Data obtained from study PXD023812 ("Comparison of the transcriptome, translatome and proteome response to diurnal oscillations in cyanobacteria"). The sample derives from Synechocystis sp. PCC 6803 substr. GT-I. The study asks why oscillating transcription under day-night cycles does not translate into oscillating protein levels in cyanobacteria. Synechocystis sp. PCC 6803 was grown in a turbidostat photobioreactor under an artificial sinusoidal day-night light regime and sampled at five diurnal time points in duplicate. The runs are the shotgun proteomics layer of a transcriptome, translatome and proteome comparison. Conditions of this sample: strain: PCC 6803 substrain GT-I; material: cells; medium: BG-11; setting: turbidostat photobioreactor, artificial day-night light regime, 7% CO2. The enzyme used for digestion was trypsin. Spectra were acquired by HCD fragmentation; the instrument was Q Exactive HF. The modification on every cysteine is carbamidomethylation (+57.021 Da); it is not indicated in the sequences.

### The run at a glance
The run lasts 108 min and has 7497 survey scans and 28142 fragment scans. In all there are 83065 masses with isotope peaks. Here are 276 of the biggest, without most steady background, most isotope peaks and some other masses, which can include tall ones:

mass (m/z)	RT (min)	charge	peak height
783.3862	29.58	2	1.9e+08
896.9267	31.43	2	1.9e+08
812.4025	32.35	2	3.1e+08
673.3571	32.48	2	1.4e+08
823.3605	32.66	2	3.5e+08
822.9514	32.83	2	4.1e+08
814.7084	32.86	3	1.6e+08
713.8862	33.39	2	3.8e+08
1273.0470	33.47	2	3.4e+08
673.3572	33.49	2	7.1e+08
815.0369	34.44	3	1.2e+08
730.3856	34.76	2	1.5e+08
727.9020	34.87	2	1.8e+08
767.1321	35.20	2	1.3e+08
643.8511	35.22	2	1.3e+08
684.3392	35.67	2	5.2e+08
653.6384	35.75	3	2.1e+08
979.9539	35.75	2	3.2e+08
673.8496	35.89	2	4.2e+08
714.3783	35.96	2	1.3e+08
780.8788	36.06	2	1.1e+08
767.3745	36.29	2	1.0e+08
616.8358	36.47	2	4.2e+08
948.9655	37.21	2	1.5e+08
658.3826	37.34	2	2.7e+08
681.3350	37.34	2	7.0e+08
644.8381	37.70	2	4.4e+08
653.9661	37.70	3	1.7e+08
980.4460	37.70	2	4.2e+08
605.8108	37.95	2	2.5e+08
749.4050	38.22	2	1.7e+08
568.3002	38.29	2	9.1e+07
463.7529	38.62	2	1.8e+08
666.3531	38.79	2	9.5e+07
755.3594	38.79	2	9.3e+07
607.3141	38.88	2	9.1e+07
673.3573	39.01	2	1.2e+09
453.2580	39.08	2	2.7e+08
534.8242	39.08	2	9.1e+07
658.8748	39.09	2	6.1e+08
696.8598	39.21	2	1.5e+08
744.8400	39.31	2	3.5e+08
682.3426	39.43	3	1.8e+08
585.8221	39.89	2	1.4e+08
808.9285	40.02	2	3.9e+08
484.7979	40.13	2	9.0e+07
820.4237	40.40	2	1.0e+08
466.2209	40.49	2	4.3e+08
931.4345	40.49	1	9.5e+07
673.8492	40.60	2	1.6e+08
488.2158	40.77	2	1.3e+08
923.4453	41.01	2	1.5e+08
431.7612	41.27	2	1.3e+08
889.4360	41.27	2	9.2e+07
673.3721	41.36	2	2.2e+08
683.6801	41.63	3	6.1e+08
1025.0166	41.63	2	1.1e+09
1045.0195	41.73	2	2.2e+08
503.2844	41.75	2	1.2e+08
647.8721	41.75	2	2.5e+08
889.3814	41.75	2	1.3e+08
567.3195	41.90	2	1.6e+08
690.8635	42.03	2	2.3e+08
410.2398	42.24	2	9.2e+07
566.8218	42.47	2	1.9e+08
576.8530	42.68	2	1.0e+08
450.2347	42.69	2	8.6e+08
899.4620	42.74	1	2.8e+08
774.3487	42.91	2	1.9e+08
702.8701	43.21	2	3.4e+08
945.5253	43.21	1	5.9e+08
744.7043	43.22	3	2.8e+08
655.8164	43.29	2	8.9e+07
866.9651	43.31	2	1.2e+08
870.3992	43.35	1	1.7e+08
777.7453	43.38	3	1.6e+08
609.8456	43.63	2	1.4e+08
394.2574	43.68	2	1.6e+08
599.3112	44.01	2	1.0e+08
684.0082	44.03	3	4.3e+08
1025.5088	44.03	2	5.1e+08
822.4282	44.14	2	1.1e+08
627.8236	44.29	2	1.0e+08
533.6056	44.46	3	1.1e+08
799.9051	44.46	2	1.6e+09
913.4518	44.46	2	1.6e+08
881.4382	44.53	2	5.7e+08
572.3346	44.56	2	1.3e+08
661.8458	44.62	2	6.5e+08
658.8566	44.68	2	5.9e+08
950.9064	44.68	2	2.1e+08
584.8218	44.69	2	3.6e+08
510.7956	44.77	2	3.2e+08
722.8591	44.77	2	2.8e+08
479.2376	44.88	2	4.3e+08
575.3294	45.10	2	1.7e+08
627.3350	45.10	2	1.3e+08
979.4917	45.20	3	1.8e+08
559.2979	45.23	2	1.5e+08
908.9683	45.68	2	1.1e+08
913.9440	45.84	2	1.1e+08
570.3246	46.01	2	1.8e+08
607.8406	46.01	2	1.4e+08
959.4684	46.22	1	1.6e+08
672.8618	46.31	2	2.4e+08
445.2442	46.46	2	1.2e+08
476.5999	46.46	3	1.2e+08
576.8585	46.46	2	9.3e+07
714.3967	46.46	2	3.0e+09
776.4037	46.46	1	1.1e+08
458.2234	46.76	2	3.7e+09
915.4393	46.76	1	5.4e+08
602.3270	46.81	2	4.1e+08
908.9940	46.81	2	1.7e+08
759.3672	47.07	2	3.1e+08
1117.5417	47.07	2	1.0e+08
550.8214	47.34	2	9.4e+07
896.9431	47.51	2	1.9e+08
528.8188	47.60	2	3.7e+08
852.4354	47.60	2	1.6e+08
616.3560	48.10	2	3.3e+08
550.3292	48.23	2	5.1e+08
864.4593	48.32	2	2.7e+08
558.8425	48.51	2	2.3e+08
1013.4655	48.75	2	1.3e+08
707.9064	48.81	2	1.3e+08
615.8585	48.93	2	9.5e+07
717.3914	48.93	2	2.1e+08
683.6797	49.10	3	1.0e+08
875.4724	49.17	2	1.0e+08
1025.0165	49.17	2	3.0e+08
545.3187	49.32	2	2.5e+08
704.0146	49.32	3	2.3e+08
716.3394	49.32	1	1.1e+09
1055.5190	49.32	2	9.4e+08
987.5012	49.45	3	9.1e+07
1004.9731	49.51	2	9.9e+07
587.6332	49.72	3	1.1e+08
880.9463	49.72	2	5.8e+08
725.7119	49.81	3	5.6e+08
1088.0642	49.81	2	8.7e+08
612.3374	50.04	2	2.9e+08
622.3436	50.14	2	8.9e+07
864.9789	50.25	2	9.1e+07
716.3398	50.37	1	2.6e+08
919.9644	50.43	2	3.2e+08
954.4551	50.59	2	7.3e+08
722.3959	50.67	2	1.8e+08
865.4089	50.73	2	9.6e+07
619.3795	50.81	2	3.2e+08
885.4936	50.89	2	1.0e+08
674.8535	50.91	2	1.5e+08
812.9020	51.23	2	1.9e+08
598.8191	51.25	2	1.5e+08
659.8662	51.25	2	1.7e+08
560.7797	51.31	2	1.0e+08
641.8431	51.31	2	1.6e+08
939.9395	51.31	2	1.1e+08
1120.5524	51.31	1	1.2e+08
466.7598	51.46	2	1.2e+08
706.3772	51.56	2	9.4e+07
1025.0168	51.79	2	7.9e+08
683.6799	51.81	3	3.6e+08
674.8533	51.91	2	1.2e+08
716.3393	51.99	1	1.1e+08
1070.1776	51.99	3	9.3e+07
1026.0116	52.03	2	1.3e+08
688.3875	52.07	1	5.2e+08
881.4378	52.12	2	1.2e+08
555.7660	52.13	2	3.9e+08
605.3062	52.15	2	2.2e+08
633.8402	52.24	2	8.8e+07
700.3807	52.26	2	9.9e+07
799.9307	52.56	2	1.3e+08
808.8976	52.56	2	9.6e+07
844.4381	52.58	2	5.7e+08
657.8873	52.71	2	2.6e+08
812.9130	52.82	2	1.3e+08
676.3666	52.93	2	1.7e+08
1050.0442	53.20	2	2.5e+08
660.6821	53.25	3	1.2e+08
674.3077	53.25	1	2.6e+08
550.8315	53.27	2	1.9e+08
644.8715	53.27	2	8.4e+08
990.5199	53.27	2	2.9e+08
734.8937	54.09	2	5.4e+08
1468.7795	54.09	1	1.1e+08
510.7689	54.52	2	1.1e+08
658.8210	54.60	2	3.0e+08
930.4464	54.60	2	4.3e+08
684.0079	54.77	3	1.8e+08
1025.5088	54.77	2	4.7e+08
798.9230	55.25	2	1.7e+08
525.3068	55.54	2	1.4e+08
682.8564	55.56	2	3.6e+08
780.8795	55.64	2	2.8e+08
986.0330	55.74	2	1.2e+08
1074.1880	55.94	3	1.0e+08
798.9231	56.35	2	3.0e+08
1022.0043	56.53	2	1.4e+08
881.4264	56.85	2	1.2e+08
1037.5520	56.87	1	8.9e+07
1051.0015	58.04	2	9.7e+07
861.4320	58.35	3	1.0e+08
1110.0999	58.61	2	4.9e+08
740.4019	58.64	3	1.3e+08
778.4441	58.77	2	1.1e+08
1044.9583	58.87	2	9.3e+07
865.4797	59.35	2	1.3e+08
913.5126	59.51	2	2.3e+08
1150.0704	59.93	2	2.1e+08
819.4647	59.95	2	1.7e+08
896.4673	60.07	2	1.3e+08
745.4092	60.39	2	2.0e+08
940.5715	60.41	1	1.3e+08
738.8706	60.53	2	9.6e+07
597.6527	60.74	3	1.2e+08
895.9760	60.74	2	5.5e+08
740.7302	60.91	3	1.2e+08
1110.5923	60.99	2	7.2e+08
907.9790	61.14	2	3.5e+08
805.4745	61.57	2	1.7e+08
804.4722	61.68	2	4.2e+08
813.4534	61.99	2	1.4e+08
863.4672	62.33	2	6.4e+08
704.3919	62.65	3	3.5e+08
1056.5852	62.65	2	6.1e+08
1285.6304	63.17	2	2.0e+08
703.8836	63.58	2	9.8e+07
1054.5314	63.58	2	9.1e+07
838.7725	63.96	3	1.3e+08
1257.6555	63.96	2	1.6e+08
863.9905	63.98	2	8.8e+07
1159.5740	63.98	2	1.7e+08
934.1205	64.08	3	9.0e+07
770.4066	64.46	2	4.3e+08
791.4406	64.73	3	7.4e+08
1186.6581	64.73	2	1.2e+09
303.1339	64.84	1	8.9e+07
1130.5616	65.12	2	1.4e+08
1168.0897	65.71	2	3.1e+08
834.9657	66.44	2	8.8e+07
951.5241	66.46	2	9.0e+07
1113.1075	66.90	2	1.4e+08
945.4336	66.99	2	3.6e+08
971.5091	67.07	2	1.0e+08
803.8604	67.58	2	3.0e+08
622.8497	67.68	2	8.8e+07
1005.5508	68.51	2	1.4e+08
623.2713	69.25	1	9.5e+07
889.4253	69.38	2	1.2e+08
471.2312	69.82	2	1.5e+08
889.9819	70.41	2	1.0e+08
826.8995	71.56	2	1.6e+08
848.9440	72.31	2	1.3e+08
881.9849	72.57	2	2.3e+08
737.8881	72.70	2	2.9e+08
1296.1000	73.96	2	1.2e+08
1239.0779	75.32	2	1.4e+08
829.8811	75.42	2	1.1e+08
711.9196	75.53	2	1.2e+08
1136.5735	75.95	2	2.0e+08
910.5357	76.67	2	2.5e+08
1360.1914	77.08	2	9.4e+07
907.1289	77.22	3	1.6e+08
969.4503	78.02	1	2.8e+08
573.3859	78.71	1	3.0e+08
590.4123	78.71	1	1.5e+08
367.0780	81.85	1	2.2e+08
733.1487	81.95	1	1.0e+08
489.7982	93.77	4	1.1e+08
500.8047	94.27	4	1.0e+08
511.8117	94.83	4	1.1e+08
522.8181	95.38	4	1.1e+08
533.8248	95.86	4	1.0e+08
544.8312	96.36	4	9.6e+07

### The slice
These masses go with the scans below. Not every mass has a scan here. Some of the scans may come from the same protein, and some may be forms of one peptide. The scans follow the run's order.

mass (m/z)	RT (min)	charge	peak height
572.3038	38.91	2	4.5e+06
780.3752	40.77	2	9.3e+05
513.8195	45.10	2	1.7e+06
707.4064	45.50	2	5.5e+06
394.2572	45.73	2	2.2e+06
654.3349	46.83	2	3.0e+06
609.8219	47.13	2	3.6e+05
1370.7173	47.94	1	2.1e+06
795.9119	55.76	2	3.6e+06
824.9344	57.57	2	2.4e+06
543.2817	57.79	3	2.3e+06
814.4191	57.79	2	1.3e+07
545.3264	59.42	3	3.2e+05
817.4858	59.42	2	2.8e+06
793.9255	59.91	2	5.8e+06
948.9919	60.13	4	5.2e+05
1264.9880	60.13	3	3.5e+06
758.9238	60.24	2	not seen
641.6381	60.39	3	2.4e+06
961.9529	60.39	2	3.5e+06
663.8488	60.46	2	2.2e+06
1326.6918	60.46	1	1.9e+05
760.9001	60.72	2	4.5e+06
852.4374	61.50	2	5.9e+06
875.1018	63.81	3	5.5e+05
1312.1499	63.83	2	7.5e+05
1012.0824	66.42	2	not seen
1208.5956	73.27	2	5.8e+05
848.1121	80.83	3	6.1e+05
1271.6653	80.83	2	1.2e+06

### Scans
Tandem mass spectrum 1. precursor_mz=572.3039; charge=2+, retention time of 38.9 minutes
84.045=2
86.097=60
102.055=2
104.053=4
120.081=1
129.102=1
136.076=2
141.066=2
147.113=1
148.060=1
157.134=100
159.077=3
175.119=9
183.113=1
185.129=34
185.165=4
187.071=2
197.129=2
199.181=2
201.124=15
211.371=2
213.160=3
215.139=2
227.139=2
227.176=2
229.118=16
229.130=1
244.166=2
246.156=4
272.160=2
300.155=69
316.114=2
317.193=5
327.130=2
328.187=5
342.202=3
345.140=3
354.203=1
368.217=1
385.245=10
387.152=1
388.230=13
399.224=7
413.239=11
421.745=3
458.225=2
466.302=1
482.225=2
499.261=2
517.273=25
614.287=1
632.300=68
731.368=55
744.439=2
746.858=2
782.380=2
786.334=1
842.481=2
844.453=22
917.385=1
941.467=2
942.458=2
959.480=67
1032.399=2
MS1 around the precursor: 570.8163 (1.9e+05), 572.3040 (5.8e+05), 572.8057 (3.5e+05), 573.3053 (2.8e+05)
Marked peaks:
mz,ion
175.119,y1
246.156,y2
317.193,y3
388.230,y4
517.273,y5
632.300,y6
731.368,y7
844.453,y8
959.480,y9
185.129,b2
300.155,b3
413.239,b4
229.130,y2-NH3
499.261,y5-H2O
614.287,y6-H2O
941.467,y9-H2O
942.458,y9-NH3
157.134,a2
272.160,a3
385.245,a4
185.165,internal LV-CO
201.124,internal ID-CO
213.160,internal LV
229.118,internal ID
316.114,internal DEA
328.187,internal DLV
342.202,internal IDL
387.152,internal DEAA
84.045,immonium E-H2O
86.097,immonium L/I
102.055,immonium E
Interpretation: AIDLVDEAAAR
Chance of being right: 99%
Protein: Chaperone protein ClpB 1 (clpB1, P74459)

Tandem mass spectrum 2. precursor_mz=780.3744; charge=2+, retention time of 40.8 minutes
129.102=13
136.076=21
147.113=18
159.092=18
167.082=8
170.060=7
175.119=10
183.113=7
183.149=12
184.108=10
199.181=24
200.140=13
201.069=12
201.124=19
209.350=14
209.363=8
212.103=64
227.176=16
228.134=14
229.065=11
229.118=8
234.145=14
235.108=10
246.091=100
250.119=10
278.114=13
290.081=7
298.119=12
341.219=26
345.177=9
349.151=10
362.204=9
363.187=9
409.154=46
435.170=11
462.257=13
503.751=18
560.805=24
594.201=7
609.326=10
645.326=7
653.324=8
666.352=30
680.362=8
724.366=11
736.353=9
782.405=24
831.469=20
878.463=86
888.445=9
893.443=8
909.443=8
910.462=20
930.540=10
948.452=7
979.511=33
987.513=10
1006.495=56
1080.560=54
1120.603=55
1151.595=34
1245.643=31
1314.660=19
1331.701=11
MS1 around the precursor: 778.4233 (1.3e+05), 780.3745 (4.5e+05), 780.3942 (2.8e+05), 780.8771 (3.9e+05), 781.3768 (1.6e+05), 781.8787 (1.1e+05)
Marked peaks:
mz,ion
147.113,y1
234.145,y2
363.187,y3
462.257,y4
609.326,y5
680.362,y6
878.463,y8
979.511,y9
1080.560,y10
1151.595,y11
1314.660,y12
246.091,b2
409.154,b3
129.102,y1-H2O
345.177,y3-H2O
229.065,b2-NH3
349.151,internal NYA
645.326,internal PTAFVE
136.076,immonium Y
Interpretation: MNYATTPTAFVESK
Chance of being right: 99%
Protein: Sll0659 protein (sll0659, Q55984)
Probably mixed in: EVPNPIQGYSISQK [z=2] - b2 229.118, y3 362.204, y7 782.405, y8 910.462, y10 1120.603, y12 1331.701

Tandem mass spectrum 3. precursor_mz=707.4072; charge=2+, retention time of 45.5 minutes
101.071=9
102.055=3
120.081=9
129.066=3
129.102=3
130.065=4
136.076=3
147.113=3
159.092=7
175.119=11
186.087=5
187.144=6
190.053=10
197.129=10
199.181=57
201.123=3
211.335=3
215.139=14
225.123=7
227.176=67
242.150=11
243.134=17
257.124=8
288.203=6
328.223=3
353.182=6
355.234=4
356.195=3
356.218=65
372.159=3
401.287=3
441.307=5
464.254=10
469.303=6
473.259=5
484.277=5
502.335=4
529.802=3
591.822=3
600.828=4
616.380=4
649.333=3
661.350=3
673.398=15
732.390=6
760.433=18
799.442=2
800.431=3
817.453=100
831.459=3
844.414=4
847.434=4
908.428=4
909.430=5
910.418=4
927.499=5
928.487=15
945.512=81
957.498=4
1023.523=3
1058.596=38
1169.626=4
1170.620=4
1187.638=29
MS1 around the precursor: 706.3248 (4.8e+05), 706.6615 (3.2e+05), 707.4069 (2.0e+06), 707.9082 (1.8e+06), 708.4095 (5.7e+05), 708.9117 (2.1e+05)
Marked peaks:
mz,ion
175.119,y1
288.203,y2
401.287,y3
502.335,y4
616.380,y5
673.398,y6
760.433,y7
817.453,y8
945.512,y9
473.259,y9++
1058.596,y10
529.802,y10++
1187.638,y11
227.176,b2
356.218,b3
469.303,b4
799.442,y8-H2O
800.431,y8-NH3
927.499,y9-H2O
928.487,y9-NH3
464.254,y9-H2O++
1169.626,y11-H2O
1170.620,y11-NH3
199.181,a2
328.223,a3
441.307,a4
186.087,internal QG
187.144,internal TL-CO
197.129,internal TL-H2O
215.139,internal TL
225.123,internal LE-H2O
242.150,internal IQ
243.134,internal LE
484.277,internal LEIQ
101.071,immonium Q
102.055,immonium E
Interpretation: LLEIQGSGNTLLR
Chance of being right: 99%
Protein: Chaperone protein ClpB 1 (clpB1, P74459)

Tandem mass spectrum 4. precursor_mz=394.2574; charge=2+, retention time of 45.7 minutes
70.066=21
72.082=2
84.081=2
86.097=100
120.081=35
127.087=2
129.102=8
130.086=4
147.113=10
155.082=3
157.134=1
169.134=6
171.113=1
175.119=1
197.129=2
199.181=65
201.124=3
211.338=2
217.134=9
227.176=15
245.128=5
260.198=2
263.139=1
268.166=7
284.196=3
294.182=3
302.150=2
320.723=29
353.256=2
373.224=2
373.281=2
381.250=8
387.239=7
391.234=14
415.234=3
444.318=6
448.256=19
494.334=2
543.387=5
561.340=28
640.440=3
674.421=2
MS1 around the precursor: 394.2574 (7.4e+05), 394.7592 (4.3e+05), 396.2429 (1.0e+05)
Marked peaks:
mz,ion
147.113,y1
294.182,y2
391.234,y3
448.256,y4
561.340,y5
674.421,y6
227.176,b2
494.334,b5
129.102,y1-H2O
130.086,y1-NH3
373.224,y3-H2O
199.181,a2
127.087,internal GP-CO
155.082,internal GP
171.113,internal LG
217.134,internal PF-CO
245.128,internal PF
268.166,internal LGP
284.196,internal ILG
302.150,internal GPF
381.250,internal ILGP
415.234,internal LGPF
70.066,immonium P
84.081,immonium K-NH3
86.097,immonium L/I
120.081,immonium F
Interpretation: LILGPFK
Chance of being right: 99%
Protein: Monoglucosyldiacylglycerol epimerase (MgdE, P74167)

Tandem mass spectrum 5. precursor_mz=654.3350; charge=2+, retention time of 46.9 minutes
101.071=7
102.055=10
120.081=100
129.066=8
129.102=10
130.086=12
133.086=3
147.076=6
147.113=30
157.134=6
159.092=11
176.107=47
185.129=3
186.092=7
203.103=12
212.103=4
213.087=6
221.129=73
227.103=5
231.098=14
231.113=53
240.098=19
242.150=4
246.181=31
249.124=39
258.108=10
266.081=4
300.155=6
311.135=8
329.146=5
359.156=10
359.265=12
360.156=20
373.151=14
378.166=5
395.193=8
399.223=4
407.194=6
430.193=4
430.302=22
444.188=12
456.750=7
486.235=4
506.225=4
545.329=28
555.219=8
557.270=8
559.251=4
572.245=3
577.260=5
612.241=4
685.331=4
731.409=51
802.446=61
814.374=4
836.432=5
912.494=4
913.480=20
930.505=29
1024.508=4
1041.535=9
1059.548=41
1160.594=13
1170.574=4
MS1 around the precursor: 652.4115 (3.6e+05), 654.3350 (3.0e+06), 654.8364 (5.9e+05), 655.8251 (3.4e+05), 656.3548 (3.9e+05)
Marked peaks:
mz,ion
147.113,y1
246.181,y2
359.265,y3
430.302,y4
545.329,y5
731.409,y6
802.446,y7
930.505,y8
1059.548,y9
1160.594,y10
249.124,b2
378.166,b3
506.225,b4
577.260,b5
129.102,y1-H2O
130.086,y1-NH3
912.494,y8-H2O
913.480,y8-NH3
456.750,y8-H2O++
1041.535,y9-H2O
231.113,b2-H2O
360.156,b3-H2O
559.251,b5-H2O
221.129,a2
157.134,internal AI-CO
185.129,internal AI
203.103,internal TE-CO
213.087,internal TE-H2O
231.098,internal TE
240.098,internal EQ-H2O
258.108,internal EQ
300.155,internal DAI
311.135,internal EQA-H2O
329.146,internal EQA
359.156,internal TEQ
373.151,internal AWD
399.223,internal DAIV
430.193,internal TEQA
444.188,internal AWDA
486.235,internal WDAI
101.071,immonium Q
102.055,immonium E
120.081,immonium F
159.092,immonium W
Interpretation: FTEQAWDAIVK
Chance of being right: 99%
Protein: Chaperone protein ClpB 1 (clpB1, P74459)

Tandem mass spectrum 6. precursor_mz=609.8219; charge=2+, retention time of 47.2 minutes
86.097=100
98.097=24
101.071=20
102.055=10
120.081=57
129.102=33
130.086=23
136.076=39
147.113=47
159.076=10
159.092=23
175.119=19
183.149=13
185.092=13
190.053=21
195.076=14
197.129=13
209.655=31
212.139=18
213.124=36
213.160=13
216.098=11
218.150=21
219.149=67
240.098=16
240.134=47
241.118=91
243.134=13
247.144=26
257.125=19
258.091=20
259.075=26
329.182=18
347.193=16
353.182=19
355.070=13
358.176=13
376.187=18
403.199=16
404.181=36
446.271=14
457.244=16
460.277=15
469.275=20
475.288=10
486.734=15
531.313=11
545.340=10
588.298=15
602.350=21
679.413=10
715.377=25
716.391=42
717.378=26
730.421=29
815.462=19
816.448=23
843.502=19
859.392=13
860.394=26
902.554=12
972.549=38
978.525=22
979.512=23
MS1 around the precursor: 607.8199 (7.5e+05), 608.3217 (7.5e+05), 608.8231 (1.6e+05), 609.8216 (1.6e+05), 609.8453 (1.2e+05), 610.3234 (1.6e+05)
Marked peaks:
mz,ion
147.113,y1
475.288,y4
129.102,y1-H2O
130.086,y1-NH3
101.071,a1
86.097,immonium L/I
102.055,immonium E
Interpretation: QMLEEINTLK
Chance of being right: 60%
Protein: Chaperone protein ClpB 1 (clpB1, P74459), if the peptide is right

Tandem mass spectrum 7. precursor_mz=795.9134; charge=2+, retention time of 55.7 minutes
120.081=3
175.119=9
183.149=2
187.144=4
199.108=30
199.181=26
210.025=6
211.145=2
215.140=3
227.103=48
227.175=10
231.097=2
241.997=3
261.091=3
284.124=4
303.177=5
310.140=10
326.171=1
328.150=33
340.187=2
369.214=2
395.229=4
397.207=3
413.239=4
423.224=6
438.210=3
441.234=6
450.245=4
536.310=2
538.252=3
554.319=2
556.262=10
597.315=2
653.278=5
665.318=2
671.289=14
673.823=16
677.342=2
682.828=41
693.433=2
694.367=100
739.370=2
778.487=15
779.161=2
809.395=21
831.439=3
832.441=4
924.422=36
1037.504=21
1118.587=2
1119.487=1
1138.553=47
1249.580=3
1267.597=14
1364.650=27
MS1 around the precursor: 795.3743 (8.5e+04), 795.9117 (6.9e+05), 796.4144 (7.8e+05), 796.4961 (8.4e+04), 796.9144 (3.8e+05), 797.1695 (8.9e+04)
Marked peaks:
mz,ion
175.119,y1
303.177,y2
450.245,y3
597.315,y4
694.367,y5
809.395,y6
924.422,y7
1037.504,y8
1138.553,y9
1267.597,y10
1364.650,y11
682.828,y11++
739.370,y12++
227.175,b2
554.319,b5
677.342,y5-NH3
1249.580,y10-H2O
673.823,y11-H2O++
536.310,b5-H2O
199.181,a2
183.149,internal LP-CO
187.144,internal TI-CO
199.108,internal PE-CO
211.145,internal LP
215.140,internal TI
227.103,internal PE
231.097,internal ET
310.140,internal PET-H2O
328.150,internal PET
340.187,internal LPE
441.234,internal LPET
556.262,internal PETID
671.289,internal PETIDD
120.081,immonium F
Interpretation: ILPETIDDPFFQR
Chance of being right: 99%
Protein: Putative arsenical pump-driving ATPase (sll0086, Q55794)

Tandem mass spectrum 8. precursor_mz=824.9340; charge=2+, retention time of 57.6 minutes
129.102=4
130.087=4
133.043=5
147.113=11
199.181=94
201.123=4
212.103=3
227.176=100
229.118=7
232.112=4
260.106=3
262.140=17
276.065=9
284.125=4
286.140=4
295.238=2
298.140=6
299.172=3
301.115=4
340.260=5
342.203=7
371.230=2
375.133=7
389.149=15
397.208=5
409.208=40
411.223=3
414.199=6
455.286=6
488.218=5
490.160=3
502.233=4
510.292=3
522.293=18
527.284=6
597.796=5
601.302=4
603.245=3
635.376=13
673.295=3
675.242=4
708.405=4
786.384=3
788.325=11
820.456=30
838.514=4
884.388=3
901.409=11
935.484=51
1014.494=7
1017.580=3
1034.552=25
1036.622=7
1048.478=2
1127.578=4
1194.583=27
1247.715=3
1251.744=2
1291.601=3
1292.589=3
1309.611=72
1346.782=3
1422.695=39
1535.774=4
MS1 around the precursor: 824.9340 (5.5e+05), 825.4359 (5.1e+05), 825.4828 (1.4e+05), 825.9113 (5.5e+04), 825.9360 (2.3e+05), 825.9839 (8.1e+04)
Marked peaks:
mz,ion
147.113,y1
262.140,y2
409.208,y3
522.293,y4
635.376,y5
820.456,y7
935.484,y8
1034.552,y9
1194.583,y10
597.796,y10++
1309.611,y11
1422.695,y12
1535.774,y13
227.176,b2
340.260,b3
455.286,b4
1014.494,b9
1127.578,b10
129.102,y1-H2O
130.087,y1-NH3
1291.601,y11-H2O
1292.589,y11-NH3
199.181,a2
201.123,internal ID-CO
229.118,internal ID
232.112,internal CV-CO
260.106,internal CV
276.065,internal DC
299.172,internal GQL
301.115,internal DGQ
342.203,internal LID
375.133,internal DCV
389.149,internal IDC
414.199,internal DGQL
488.218,internal IDCV
490.160,internal DCVD
502.233,internal LIDC
133.043,immonium C(cam)
Interpretation: ILIDCVDGQLIFDK
Chance of being right: 99%
Protein: Chaperone protein ClpB 1 (clpB1, P74459)

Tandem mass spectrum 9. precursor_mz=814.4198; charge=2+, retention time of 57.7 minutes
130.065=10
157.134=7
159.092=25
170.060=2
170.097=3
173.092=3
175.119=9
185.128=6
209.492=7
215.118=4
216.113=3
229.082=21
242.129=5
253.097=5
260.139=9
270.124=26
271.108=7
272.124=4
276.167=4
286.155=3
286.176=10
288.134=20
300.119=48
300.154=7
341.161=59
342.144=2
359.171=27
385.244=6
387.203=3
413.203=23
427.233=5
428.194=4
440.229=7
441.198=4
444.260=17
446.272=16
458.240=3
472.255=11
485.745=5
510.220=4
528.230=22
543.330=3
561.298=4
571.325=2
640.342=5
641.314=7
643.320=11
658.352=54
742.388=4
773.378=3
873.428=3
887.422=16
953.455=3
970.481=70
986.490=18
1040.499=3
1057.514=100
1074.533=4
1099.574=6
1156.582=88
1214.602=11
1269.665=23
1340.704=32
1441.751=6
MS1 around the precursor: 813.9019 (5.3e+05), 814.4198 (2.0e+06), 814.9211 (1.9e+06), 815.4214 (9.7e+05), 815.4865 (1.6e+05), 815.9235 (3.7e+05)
Marked peaks:
mz,ion
175.119,y1
643.320,y5
742.388,y6
873.428,y7
970.481,y8
485.745,y8++
1057.514,y9
1156.582,y10
1269.665,y11
1340.704,y12
1441.751,y13
288.134,b2
359.171,b3
472.255,b4
571.325,b5
658.352,b6
953.455,y8-NH3
270.124,b2-H2O
341.161,b3-H2O
640.342,b6-H2O
260.139,a2
444.260,a4
543.330,a5
157.134,internal AI-CO
173.092,internal TA
185.128,internal AI
286.176,internal TAI
385.244,internal TAIV
159.092,immonium W
Interpretation: WTAIVSPMVGTFYR
Chance of being right: 99%
Protein: Biotin carboxyl carrier protein of acetyl-CoA carboxylase (accB, Q55120)

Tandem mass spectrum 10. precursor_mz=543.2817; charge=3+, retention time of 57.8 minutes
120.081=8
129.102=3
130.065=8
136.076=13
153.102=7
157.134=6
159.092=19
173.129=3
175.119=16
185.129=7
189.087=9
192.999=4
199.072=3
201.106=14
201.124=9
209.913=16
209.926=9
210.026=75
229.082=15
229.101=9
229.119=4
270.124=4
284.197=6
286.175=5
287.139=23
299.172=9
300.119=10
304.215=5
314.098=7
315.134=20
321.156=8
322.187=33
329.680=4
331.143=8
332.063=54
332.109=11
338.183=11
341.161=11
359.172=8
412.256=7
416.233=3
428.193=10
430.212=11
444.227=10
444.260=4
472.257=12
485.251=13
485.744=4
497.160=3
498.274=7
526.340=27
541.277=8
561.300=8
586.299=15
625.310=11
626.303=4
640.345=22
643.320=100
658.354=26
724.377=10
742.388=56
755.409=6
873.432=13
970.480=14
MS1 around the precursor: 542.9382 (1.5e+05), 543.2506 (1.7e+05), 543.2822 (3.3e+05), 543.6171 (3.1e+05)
Same neutral mass as scan 9, in a different charge state and at about the same time. Shared peaks include that scan's b4, b6, y1, y5, y6, y7, y8 and y8++.
Marked peaks:
mz,ion
175.119,y1
338.183,y2
485.251,y3
586.299,y4
643.320,y5
742.388,y6
873.432,y7
970.480,y8
485.744,y8++
359.172,b3
472.257,b4
658.354,b6
755.409,b7
321.156,y2-NH3
625.310,y5-H2O
724.377,y6-H2O
270.124,b2-H2O
341.161,b3-H2O
640.345,b6-H2O
444.260,a4
157.134,internal AI-CO
185.129,internal AI
201.106,internal PM-CO
229.101,internal PM
284.197,internal AIV
286.175,internal TAI
120.081,immonium F
136.076,immonium Y
159.092,immonium W
Interpretation: WTAIVSPMVGTFYR
Chance of being right: 98%
Protein: Biotin carboxyl carrier protein of acetyl-CoA carboxylase (accB, Q55120)

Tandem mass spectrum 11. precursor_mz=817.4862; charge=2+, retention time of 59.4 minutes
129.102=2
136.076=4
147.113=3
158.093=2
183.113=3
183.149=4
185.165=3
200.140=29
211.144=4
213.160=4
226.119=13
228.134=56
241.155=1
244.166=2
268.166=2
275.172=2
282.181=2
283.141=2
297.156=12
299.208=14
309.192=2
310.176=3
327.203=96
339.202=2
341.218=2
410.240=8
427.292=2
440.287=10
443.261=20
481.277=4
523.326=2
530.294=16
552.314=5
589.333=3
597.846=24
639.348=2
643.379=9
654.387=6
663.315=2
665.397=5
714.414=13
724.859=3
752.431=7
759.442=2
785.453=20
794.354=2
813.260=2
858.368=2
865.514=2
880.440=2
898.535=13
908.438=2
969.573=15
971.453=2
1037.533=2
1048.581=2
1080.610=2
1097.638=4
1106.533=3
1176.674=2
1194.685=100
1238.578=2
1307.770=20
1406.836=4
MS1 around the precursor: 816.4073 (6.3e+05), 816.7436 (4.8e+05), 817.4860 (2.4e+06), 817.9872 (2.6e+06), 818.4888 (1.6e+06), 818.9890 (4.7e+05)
Marked peaks:
mz,ion
147.113,y1
275.172,y3
443.261,y5
530.294,y6
643.379,y7
714.414,y8
785.453,y9
898.535,y10
969.573,y11
1097.638,y12
1194.685,y13
597.846,y13++
1307.770,y14
654.387,y14++
1406.836,y15
228.134,b2
327.203,b3
440.287,b4
665.397,b6
129.102,y1-H2O
1080.610,y12-NH3
1176.674,y13-H2O
589.333,y13-NH3++
309.192,b3-H2O
310.176,b3-NH3
200.140,a2
299.208,a3
183.149,internal LP-CO
185.165,internal LV-CO
211.144,internal LP
213.160,internal LV
226.119,internal PQ
297.156,internal PQA
339.202,internal LPQ
410.240,internal LPQA
481.277,internal PQALA
552.314,internal PQALAA
Interpretation: NLVLPQALAALSPAGAK
Chance of being right: 99%
Protein: Putative arsenical pump-driving ATPase (sll0086, Q55794)

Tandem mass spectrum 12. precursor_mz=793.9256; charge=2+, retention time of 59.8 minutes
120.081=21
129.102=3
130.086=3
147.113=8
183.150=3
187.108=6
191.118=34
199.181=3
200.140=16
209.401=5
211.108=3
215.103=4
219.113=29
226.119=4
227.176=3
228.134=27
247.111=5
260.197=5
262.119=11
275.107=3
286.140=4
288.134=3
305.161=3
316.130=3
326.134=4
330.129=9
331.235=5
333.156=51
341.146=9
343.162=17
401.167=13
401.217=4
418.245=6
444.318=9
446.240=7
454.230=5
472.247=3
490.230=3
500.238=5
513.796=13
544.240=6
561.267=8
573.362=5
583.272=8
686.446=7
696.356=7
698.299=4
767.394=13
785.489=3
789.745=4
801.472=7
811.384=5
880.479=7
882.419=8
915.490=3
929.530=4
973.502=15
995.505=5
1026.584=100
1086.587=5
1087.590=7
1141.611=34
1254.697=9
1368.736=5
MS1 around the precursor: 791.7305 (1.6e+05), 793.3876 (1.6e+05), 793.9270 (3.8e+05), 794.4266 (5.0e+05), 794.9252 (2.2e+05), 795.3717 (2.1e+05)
Marked peaks:
mz,ion
147.113,y1
260.197,y2
331.235,y3
444.318,y4
573.362,y5
686.446,y6
801.472,y7
929.530,y8
1026.584,y9
513.796,y9++
1141.611,y10
1254.697,y11
1368.736,y12
219.113,b2
333.156,b3
446.240,b4
561.267,b5
129.102,y1-H2O
130.086,y1-NH3
316.130,b3-NH3
544.240,b5-NH3
191.118,a2
305.161,a3
418.245,a4
200.140,internal NL-CO
226.119,internal PQ
228.134,internal NL
262.119,internal FN
341.146,internal DPQ
343.162,internal NLD
454.230,internal LDPQ
490.230,internal FNLD
583.272,internal PQDLE
696.356,internal PQDLEL
120.081,immonium F
Interpretation: AFNLDPQDLELAIK
Chance of being right: 99%
Protein: Chaperone protein ClpB 1 (clpB1, P74459)
Probably mixed in: DVDAVLPLVEECVK [z=2] - b2 215.103, b3 330.129, b4 401.167, b5 500.238, y8 973.502, y9 1086.587

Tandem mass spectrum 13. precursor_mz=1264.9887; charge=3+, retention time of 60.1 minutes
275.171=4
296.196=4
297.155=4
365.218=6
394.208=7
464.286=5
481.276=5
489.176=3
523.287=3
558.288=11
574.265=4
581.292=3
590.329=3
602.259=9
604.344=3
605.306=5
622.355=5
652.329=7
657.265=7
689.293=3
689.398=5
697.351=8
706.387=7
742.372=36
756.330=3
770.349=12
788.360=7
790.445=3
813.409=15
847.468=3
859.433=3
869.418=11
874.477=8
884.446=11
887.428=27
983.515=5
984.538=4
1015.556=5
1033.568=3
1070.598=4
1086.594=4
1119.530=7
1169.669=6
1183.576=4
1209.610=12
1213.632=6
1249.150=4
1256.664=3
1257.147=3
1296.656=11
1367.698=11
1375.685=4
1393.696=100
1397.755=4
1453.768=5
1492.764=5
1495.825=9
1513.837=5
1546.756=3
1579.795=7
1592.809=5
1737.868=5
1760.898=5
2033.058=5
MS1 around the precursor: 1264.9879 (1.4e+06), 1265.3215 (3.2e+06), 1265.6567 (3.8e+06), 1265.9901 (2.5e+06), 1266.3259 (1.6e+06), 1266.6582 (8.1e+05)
Marked peaks:
mz,ion
275.171,y2
558.288,y5
742.372,y7
813.409,y8
884.446,y9
983.515,y10
1209.610,y12
605.306,y12++
1393.696,y14
697.351,y14++
1492.764,y15
1579.795,y16
1737.868,y18
2033.058,y21
1213.632,y25++
1249.150,y26++
1453.768,y30++
489.176,b6
602.259,b7
689.293,b8
788.360,b9
887.428,b10
1183.576,b13
1296.656,b14
1367.698,b15
1592.809,b17
1760.898,b19
1375.685,y14-H2O
770.349,b9-H2O
869.418,b10-H2O
574.265,a7
859.433,a10
296.196,internal VVP
297.155,internal PQA
365.218,internal PAPV
394.208,internal APQP
464.286,internal PAPVV
481.276,internal PQAIA
581.292,internal PSPEVA
590.329,internal PQPAPV
Interpretation: DGMAGGISVVPQAIAPQPAPVVSASVPSPEVAAPSPADQK
Chance of being right: 99%
Protein: Biotin carboxyl carrier protein of acetyl-CoA carboxylase (accB, Q55120)

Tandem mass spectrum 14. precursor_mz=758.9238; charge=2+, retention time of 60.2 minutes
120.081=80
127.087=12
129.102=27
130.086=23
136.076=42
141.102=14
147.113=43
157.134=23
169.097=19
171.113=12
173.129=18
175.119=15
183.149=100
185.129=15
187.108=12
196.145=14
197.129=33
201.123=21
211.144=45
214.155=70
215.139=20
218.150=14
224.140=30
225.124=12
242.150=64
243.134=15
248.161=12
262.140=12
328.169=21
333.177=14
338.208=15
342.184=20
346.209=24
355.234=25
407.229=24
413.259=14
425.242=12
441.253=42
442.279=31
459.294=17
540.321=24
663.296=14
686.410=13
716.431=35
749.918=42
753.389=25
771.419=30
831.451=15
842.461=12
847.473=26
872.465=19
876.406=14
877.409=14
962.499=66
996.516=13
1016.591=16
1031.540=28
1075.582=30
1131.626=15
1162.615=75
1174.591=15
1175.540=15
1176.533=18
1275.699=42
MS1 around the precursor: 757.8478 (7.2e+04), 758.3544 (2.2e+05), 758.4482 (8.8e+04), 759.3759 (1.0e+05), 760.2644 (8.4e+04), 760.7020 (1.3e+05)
Marked peaks:
mz,ion
147.113,y1
218.150,y2
346.209,y4
459.294,y5
716.431,y8
847.473,y9
962.499,y10
1075.582,y11
1162.615,y12
1275.699,y13
242.150,b2
355.234,b3
129.102,y1-H2O
130.086,y1-NH3
201.123,y2-NH3
224.140,b2-H2O
225.124,b2-NH3
338.208,b3-NH3
425.242,b4-NH3
214.155,a2
749.918,prec-H2O++
157.134,internal IA-CO
185.129,internal IA
Interpretation: QLISLDMGSLIAGAK
Chance of being right: 99%
Protein: Chaperone protein ClpB 1 (clpB1, P74459)

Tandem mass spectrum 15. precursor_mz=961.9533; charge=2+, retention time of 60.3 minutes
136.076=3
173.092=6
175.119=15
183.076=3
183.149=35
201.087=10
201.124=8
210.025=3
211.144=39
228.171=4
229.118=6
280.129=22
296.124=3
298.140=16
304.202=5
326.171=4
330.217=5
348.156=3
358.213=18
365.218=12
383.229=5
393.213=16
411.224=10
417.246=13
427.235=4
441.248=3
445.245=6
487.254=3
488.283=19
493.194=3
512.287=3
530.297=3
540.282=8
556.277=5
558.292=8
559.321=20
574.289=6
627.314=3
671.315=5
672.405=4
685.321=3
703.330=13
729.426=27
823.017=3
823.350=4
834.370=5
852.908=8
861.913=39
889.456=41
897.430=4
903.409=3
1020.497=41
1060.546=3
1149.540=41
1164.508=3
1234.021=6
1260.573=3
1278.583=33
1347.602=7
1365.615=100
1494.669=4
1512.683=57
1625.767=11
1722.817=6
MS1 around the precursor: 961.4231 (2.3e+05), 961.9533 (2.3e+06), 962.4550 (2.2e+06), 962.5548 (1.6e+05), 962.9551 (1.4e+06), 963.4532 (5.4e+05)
Marked peaks:
mz,ion
175.119,y1
417.246,y3
488.283,y4
559.321,y5
672.405,y6
729.426,y7
889.456,y8
1020.497,y9
1149.540,y10
1278.583,y11
1365.615,y12
1512.683,y13
1625.767,y14
1722.817,y15
861.913,y15++
897.430,y16++
201.087,b2
298.140,b3
411.224,b4
558.292,b5
903.409,b8
1260.573,y11-H2O
1347.602,y12-H2O
1494.669,y13-H2O
852.908,y15-H2O++
183.076,b2-H2O
280.129,b3-H2O
393.213,b4-H2O
540.282,b5-H2O
627.314,b6-H2O
173.092,a2
383.229,a4
530.297,a5
183.149,internal PL-CO
211.144,internal PL
358.213,internal PLF
445.245,internal PLFS
493.194,internal FSEE
574.289,internal PLFSE
703.330,internal PLFSEE
Interpretation: EAPLFSEEMCGLAALER
Chance of being right: 99%
Protein: Putative arsenical pump-driving ATPase (sll0086, Q55794)

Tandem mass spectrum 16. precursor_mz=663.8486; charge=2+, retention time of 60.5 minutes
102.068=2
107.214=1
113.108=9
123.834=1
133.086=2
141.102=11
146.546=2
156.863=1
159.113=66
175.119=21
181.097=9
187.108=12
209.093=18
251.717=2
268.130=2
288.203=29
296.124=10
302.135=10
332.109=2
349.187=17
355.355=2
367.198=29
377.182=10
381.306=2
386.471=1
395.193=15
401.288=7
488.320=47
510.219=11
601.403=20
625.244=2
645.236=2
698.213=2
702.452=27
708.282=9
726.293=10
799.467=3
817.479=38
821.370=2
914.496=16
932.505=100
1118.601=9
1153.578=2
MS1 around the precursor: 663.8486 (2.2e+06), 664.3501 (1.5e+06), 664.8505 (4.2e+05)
Marked peaks:
mz,ion
175.119,y1
288.203,y2
401.288,y3
488.320,y4
601.403,y5
702.452,y6
817.479,y7
932.505,y8
1118.601,y10
209.093,b2
296.124,b3
395.193,b4
510.219,b5
625.244,b6
726.293,b7
799.467,y7-H2O
914.496,y8-H2O
377.182,b4-H2O
708.282,b7-H2O
821.370,b8-H2O
181.097,a2
268.130,a3
367.198,a4
159.113,internal SV-CO
187.108,internal SV
302.135,internal SVD
332.109,internal DDT
Interpretation: (pyro)-QPSVDDTISILR
Chance of being right: 99%
Protein: Chaperone protein ClpB 1 (clpB1, P74459)

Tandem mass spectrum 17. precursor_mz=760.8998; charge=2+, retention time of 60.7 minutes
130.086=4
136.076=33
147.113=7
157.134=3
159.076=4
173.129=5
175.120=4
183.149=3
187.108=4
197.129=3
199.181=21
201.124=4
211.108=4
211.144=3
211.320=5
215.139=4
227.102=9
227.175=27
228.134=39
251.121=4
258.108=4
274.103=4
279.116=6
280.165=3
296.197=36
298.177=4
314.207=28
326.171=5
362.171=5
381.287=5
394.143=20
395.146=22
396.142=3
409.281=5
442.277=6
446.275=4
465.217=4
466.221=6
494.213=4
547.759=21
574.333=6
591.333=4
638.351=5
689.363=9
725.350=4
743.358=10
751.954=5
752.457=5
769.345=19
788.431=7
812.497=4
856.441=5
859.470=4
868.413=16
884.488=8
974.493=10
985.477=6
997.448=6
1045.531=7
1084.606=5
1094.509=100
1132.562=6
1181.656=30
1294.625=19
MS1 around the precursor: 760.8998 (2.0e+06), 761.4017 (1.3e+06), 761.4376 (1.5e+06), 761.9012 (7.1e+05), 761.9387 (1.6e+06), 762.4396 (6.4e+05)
Marked peaks:
mz,ion
175.120,y1
769.345,y6
868.413,y7
997.448,y8
1094.509,y9
547.759,y9++
1294.625,y11
227.175,b2
314.207,b3
752.457,b7
296.197,b3-H2O
409.281,b4-H2O
199.181,a2
173.129,internal LS-CO
183.149,internal LP-CO
201.124,internal LS
211.144,internal LP
227.102,internal PE
280.165,internal SLP-H2O
298.177,internal SLP
326.171,internal PEV
136.076,immonium Y
Interpretation: LLSLPEVGGWYMR
Chance of being right: 99%
Protein: Putative arsenical pump-driving ATPase (sll0086, Q55794)
Probably mixed in: ITAQAEEIEYSADAVDQWLK [z=3] - y1 147.113, b2 215.139, y3 446.275, y4 574.333, y5 689.363, b7 743.358, y6 788.431, b8 856.441, y7 859.470, y8 974.493, b9 985.477, y9 1045.531, y10 1132.562

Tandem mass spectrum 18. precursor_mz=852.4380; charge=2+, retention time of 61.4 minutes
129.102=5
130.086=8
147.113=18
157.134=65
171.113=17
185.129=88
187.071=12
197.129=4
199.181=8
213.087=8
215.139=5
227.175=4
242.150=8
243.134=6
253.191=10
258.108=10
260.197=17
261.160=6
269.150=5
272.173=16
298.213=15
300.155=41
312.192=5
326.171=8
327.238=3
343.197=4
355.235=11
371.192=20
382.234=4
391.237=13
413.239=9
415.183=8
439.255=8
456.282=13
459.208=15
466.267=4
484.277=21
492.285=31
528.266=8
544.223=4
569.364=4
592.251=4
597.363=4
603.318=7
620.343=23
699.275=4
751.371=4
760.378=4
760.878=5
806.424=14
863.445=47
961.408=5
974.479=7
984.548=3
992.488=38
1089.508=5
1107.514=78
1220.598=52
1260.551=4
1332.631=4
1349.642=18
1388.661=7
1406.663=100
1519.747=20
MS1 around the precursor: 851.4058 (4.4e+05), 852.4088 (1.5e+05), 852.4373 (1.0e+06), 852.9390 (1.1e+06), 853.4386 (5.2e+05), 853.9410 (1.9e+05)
Marked peaks:
mz,ion
147.113,y1
260.197,y2
391.237,y3
492.285,y4
620.343,y5
806.424,y6
863.445,y7
992.488,y8
1107.514,y9
1220.598,y10
1349.642,y11
1406.663,y12
1519.747,y13
760.378,y13++
185.129,b2
298.213,b3
355.235,b4
484.277,b5
597.363,b6
129.102,y1-H2O
130.086,y1-NH3
603.318,y5-NH3
974.479,y8-H2O
1089.508,y9-H2O
1388.661,y12-H2O
751.371,y13-H2O++
466.267,b5-H2O
157.134,a2
327.238,a4
456.282,a5
569.364,a6
171.113,internal IG
187.071,internal GE
199.181,internal LI-CO
215.139,internal EL-CO
227.175,internal LI
243.134,internal EL
300.155,internal IGE
413.239,internal LIGE
415.183,internal GELD
760.878,y13++ M+1
Interpretation: ALIGELDEGWQTMLK
Chance of being right: 99%
Protein: Probable thylakoid lumen protein sll0997 (sll0997, P73126)

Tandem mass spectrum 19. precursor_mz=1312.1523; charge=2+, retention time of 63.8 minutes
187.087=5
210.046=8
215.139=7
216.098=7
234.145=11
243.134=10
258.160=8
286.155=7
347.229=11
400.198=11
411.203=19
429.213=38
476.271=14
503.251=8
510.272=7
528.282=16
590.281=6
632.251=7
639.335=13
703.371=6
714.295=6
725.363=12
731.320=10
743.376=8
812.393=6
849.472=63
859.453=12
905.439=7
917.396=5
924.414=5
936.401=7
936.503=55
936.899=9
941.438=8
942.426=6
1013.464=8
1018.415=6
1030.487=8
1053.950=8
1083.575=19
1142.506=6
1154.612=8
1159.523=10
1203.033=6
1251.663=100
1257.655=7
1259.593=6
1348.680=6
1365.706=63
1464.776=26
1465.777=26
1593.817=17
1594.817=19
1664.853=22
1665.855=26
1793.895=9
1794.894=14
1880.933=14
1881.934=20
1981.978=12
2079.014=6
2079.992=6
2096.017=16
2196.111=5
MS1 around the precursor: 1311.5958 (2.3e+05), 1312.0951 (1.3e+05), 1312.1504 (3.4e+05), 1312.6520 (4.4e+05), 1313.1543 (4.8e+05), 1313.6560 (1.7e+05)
Marked peaks:
mz,ion
234.145,y2
347.229,y3
476.271,y4
639.335,y5
849.472,y7
936.503,y8
1083.575,y9
1154.612,y10
1251.663,y11
1365.706,y12
1464.776,y13
1593.817,y14
1664.853,y15
1793.895,y16
1880.933,y17
1981.978,y18
2096.017,y19
243.134,b2
429.213,b3
528.282,b4
743.376,b6
1030.487,b9
1159.523,b10
1348.680,y12-NH3
411.203,b3-H2O
510.272,b4-H2O
725.363,b6-H2O
812.393,b7-H2O
941.438,b8-H2O
942.426,b8-NH3
1013.464,b9-NH3
1142.506,b10-NH3
215.139,a2
216.098,internal NT
258.160,internal WV-CO
286.155,internal WV
400.198,internal WVN
503.251,internal PLYE
703.371,internal PLYELS
1465.777,y13 M+1
1594.817,y14 M+1
1665.855,y15 M+1
1794.894,y16 M+1
1881.934,y17 M+1
Interpretation: EIWVNTSEAEVNPAFSPLYELSK
Chance of being right: 99%
Protein: Monoglucosyldiacylglycerol epimerase (MgdE, P74167)

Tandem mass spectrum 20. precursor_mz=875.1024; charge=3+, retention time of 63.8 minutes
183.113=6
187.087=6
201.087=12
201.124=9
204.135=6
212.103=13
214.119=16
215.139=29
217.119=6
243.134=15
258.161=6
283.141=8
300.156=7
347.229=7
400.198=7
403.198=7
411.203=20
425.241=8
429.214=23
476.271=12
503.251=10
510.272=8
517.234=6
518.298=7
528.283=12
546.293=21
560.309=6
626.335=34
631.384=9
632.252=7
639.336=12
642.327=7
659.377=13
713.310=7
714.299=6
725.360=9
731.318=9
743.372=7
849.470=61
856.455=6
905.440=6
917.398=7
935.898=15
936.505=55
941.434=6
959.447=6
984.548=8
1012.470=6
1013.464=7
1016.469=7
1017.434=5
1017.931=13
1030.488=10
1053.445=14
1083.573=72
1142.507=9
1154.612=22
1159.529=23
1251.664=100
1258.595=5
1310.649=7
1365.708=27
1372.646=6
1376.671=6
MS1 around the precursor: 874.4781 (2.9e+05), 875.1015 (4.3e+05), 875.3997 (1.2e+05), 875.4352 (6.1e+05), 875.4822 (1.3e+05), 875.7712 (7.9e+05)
Same neutral mass as scan 19, in a different charge state and at about the same time. Recurring here: that scan's y4, y5, y7, y8, y9, y10, y11 and y12.
Marked peaks:
mz,ion
347.229,y3
476.271,y4
639.336,y5
849.470,y7
425.241,y7++
936.505,y8
1083.573,y9
1154.612,y10
1251.664,y11
626.335,y11++
1365.708,y12
243.134,b2
429.214,b3
528.283,b4
642.327,b5
743.372,b6
959.447,b8
1030.488,b9
1159.529,b10
1258.595,b11
1372.646,b12
217.119,y2-NH3
411.203,b3-H2O
510.272,b4-H2O
725.360,b6-H2O
941.434,b8-H2O
1012.470,b9-H2O
1013.464,b9-NH3
1142.507,b10-NH3
215.139,a2
183.113,internal LS-H2O
201.087,internal EA
201.124,internal LS
212.103,internal NP
214.119,internal VN
283.141,internal NPA
300.156,internal AEV
400.198,internal WVN
403.198,internal PAFS
503.251,internal PLYE
Interpretation: EIWVNTSEAEVNPAFSPLYELSK
Chance of being right: 99%
Protein: Monoglucosyldiacylglycerol epimerase (MgdE, P74167)

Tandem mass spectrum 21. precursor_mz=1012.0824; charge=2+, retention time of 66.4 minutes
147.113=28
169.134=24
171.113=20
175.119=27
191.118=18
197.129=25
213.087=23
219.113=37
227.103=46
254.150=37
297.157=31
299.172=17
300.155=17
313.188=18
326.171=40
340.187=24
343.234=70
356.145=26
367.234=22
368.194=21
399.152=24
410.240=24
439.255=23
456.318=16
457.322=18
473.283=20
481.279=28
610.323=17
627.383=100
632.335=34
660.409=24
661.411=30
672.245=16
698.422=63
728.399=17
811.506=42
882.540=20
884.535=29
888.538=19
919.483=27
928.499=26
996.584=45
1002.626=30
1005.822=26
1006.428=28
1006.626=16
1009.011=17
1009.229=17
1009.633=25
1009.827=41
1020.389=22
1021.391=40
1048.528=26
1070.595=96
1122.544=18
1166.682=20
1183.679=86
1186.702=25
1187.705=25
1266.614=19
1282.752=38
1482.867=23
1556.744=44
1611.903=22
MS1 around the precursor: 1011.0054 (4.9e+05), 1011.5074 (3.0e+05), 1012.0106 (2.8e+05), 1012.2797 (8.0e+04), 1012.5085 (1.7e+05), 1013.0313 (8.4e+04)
Marked peaks:
mz,ion
175.119,y1
473.283,y4
884.535,y8
1070.595,y10
1183.679,y11
1282.752,y12
698.422,y13++
1482.867,y14
1611.903,y15
171.113,b2
299.172,b4
610.323,b7-H2O
300.155,internal GLE
313.188,internal LAQ
Interpretation: VAAGLESLVLGEGQILAQVR
Chance of being right: 99%
Protein: Glutamyl-tRNA reductase (hemA, P28463)

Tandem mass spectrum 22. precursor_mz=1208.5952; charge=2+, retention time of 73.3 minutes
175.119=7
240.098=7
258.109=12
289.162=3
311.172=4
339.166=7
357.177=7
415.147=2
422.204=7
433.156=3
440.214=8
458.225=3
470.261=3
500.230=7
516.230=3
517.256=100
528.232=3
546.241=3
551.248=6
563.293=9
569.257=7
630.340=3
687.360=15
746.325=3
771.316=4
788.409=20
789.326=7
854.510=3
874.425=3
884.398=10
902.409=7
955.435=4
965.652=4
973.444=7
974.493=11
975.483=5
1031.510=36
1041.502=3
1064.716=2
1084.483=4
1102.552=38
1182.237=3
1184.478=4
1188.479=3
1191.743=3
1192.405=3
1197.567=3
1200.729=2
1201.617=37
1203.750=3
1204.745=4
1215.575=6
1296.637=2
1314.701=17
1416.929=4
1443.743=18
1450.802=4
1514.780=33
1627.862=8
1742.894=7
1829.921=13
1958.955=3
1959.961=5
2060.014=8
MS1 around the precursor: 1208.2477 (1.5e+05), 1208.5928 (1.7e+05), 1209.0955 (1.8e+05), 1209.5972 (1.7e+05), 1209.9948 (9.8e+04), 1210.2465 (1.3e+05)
Marked peaks:
mz,ion
175.119,y1
289.162,y2
517.256,y4
630.340,y5
687.360,y6
788.409,y7
974.493,y8
1031.510,y9
1102.552,y10
1201.617,y11
1314.701,y12
1443.743,y13
1514.780,y14
1627.862,y15
1742.894,y16
1829.921,y17
1958.955,y18
2060.014,y19
258.109,b2
357.177,b3
458.225,b4
789.326,b7
902.409,b8
973.444,b9
1215.575,b11
500.230,y4-NH3
240.098,b2-H2O
339.166,b3-H2O
440.214,b4-H2O
569.257,b5-H2O
771.316,b7-H2O
884.398,b8-H2O
955.435,b9-H2O
1084.483,b10-H2O
1197.567,b11-H2O
1296.637,b12-H2O
433.156,internal TESD
1959.961,y18 M+1
Interpretation: EQVTESDIAEIVAGWTGIPMNR
Chance of being right: 99%
Protein: Chaperone protein ClpB 1 (clpB1, P74459)

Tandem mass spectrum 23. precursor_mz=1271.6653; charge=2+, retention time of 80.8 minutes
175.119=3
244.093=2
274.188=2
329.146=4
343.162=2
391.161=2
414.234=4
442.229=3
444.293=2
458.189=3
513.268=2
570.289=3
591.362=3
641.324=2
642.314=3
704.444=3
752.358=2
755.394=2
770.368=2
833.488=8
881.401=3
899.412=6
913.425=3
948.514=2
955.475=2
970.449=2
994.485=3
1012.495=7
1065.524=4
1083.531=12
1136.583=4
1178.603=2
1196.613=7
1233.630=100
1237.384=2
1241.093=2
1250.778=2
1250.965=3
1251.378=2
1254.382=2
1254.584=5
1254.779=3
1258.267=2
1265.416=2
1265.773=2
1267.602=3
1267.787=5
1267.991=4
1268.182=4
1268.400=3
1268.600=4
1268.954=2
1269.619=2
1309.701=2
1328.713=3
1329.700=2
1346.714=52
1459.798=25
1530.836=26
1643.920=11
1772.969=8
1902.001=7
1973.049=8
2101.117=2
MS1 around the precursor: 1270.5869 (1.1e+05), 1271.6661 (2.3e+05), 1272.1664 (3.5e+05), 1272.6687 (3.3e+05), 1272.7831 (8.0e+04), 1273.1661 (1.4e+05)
Marked peaks:
mz,ion
175.119,y1
274.188,y2
444.293,y4
591.362,y5
704.444,y6
833.488,y7
948.514,y8
1136.583,y10
1233.630,y11
1346.714,y12
1459.798,y13
1530.836,y14
1643.920,y15
1772.969,y16
1902.001,y17
1973.049,y18
2101.117,y19
343.162,b4
442.229,b5
570.289,b6
641.324,b7
770.368,b8
899.412,b9
1012.495,b10
1083.531,b11
1196.613,b12
1309.701,b13
1328.713,y12-H2O
1329.700,y12-NH3
752.358,b8-H2O
881.401,b9-H2O
994.485,b10-H2O
1065.524,b11-H2O
1178.603,b12-H2O
414.234,a5
329.146,internal QAE
458.189,internal QAEE
Interpretation: GLDGVQAEELAILPGMDEIFGLVR
Chance of being right: 99%
Protein: Putative arsenical pump-driving ATPase (sll0086, Q55794)

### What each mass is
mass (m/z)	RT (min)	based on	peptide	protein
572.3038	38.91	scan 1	AIDLVDEAAAR	clpB1
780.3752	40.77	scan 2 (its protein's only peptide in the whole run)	MNYATTPTAFVESK	Sll0659 protein (Q55984) (rests on one peptide)
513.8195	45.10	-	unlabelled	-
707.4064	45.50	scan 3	LLEIQGSGNTLLR	clpB1
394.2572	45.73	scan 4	LILGPFK	MgdE
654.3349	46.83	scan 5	FTEQAWDAIVK	clpB1
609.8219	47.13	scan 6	QMLEEINTLK (uncertain)	clpB1, if the peptide is right
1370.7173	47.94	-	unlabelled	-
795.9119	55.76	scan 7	ILPETIDDPFFQR	sll0086
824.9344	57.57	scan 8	ILIDCVDGQLIFDK	clpB1
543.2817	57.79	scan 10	WTAIVSPMVGTFYR	accB
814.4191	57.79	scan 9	WTAIVSPMVGTFYR	accB
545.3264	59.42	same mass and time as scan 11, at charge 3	NLVLPQALAALSPAGAK	sll0086
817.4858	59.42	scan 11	NLVLPQALAALSPAGAK	sll0086
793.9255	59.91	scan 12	AFNLDPQDLELAIK	clpB1
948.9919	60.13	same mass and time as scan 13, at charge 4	DGMAGGISVVPQAIAPQPAPVVSASVPSPEVAAPSPADQK	accB
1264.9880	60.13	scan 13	DGMAGGISVVPQAIAPQPAPVVSASVPSPEVAAPSPADQK	accB
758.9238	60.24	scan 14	QLISLDMGSLIAGAK	clpB1
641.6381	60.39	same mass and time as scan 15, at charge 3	EAPLFSEEMCGLAALER	sll0086
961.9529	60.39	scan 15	EAPLFSEEMCGLAALER	sll0086
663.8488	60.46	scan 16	(pyro)-QPSVDDTISILR	clpB1
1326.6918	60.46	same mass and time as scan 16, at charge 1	(pyro)-QPSVDDTISILR	clpB1
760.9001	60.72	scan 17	LLSLPEVGGWYMR	sll0086
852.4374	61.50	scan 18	ALIGELDEGWQTMLK	sll0997
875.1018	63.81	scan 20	EIWVNTSEAEVNPAFSPLYELSK	MgdE
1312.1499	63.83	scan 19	EIWVNTSEAEVNPAFSPLYELSK	MgdE
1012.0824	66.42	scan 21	VAAGLESLVLGEGQILAQVR	hemA
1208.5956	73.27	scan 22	EQVTESDIAEIVAGWTGIPMNR	clpB1
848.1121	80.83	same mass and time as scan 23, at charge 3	GLDGVQAEELAILPGMDEIFGLVR	sll0086
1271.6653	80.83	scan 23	GLDGVQAEELAILPGMDEIFGLVR	sll0086

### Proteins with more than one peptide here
- Scans 1, 3, 5, 8, 12, 14, 16 and 22: 8 peptides of Chaperone protein ClpB 1 (clpB1, P74459). These scans cover residues 9-19, 130-143, 238-252, 344-355, 394-404, 531-565 and 860-873 of its 898 residues. Scan 6 may belong here too.
- Scans 4, 19 and 20: 2 peptides of Monoglucosyldiacylglycerol epimerase (MgdE, P74167). These scans cover residues 302-324 and 345-351 of its 410 residues.
- Scans 7, 11, 15, 17 and 23: 5 peptides of Putative arsenical pump-driving ATPase (sll0086, Q55794). These scans cover residues 92-115, 141-153, 249-261, 284-300 and 364-380 of its 396 residues.
- Scans 9, 10 and 13: 2 peptides of Biotin carboxyl carrier protein of acetyl-CoA carboxylase (accB, Q55120). These scans cover residues 37-90 of its 154 residues.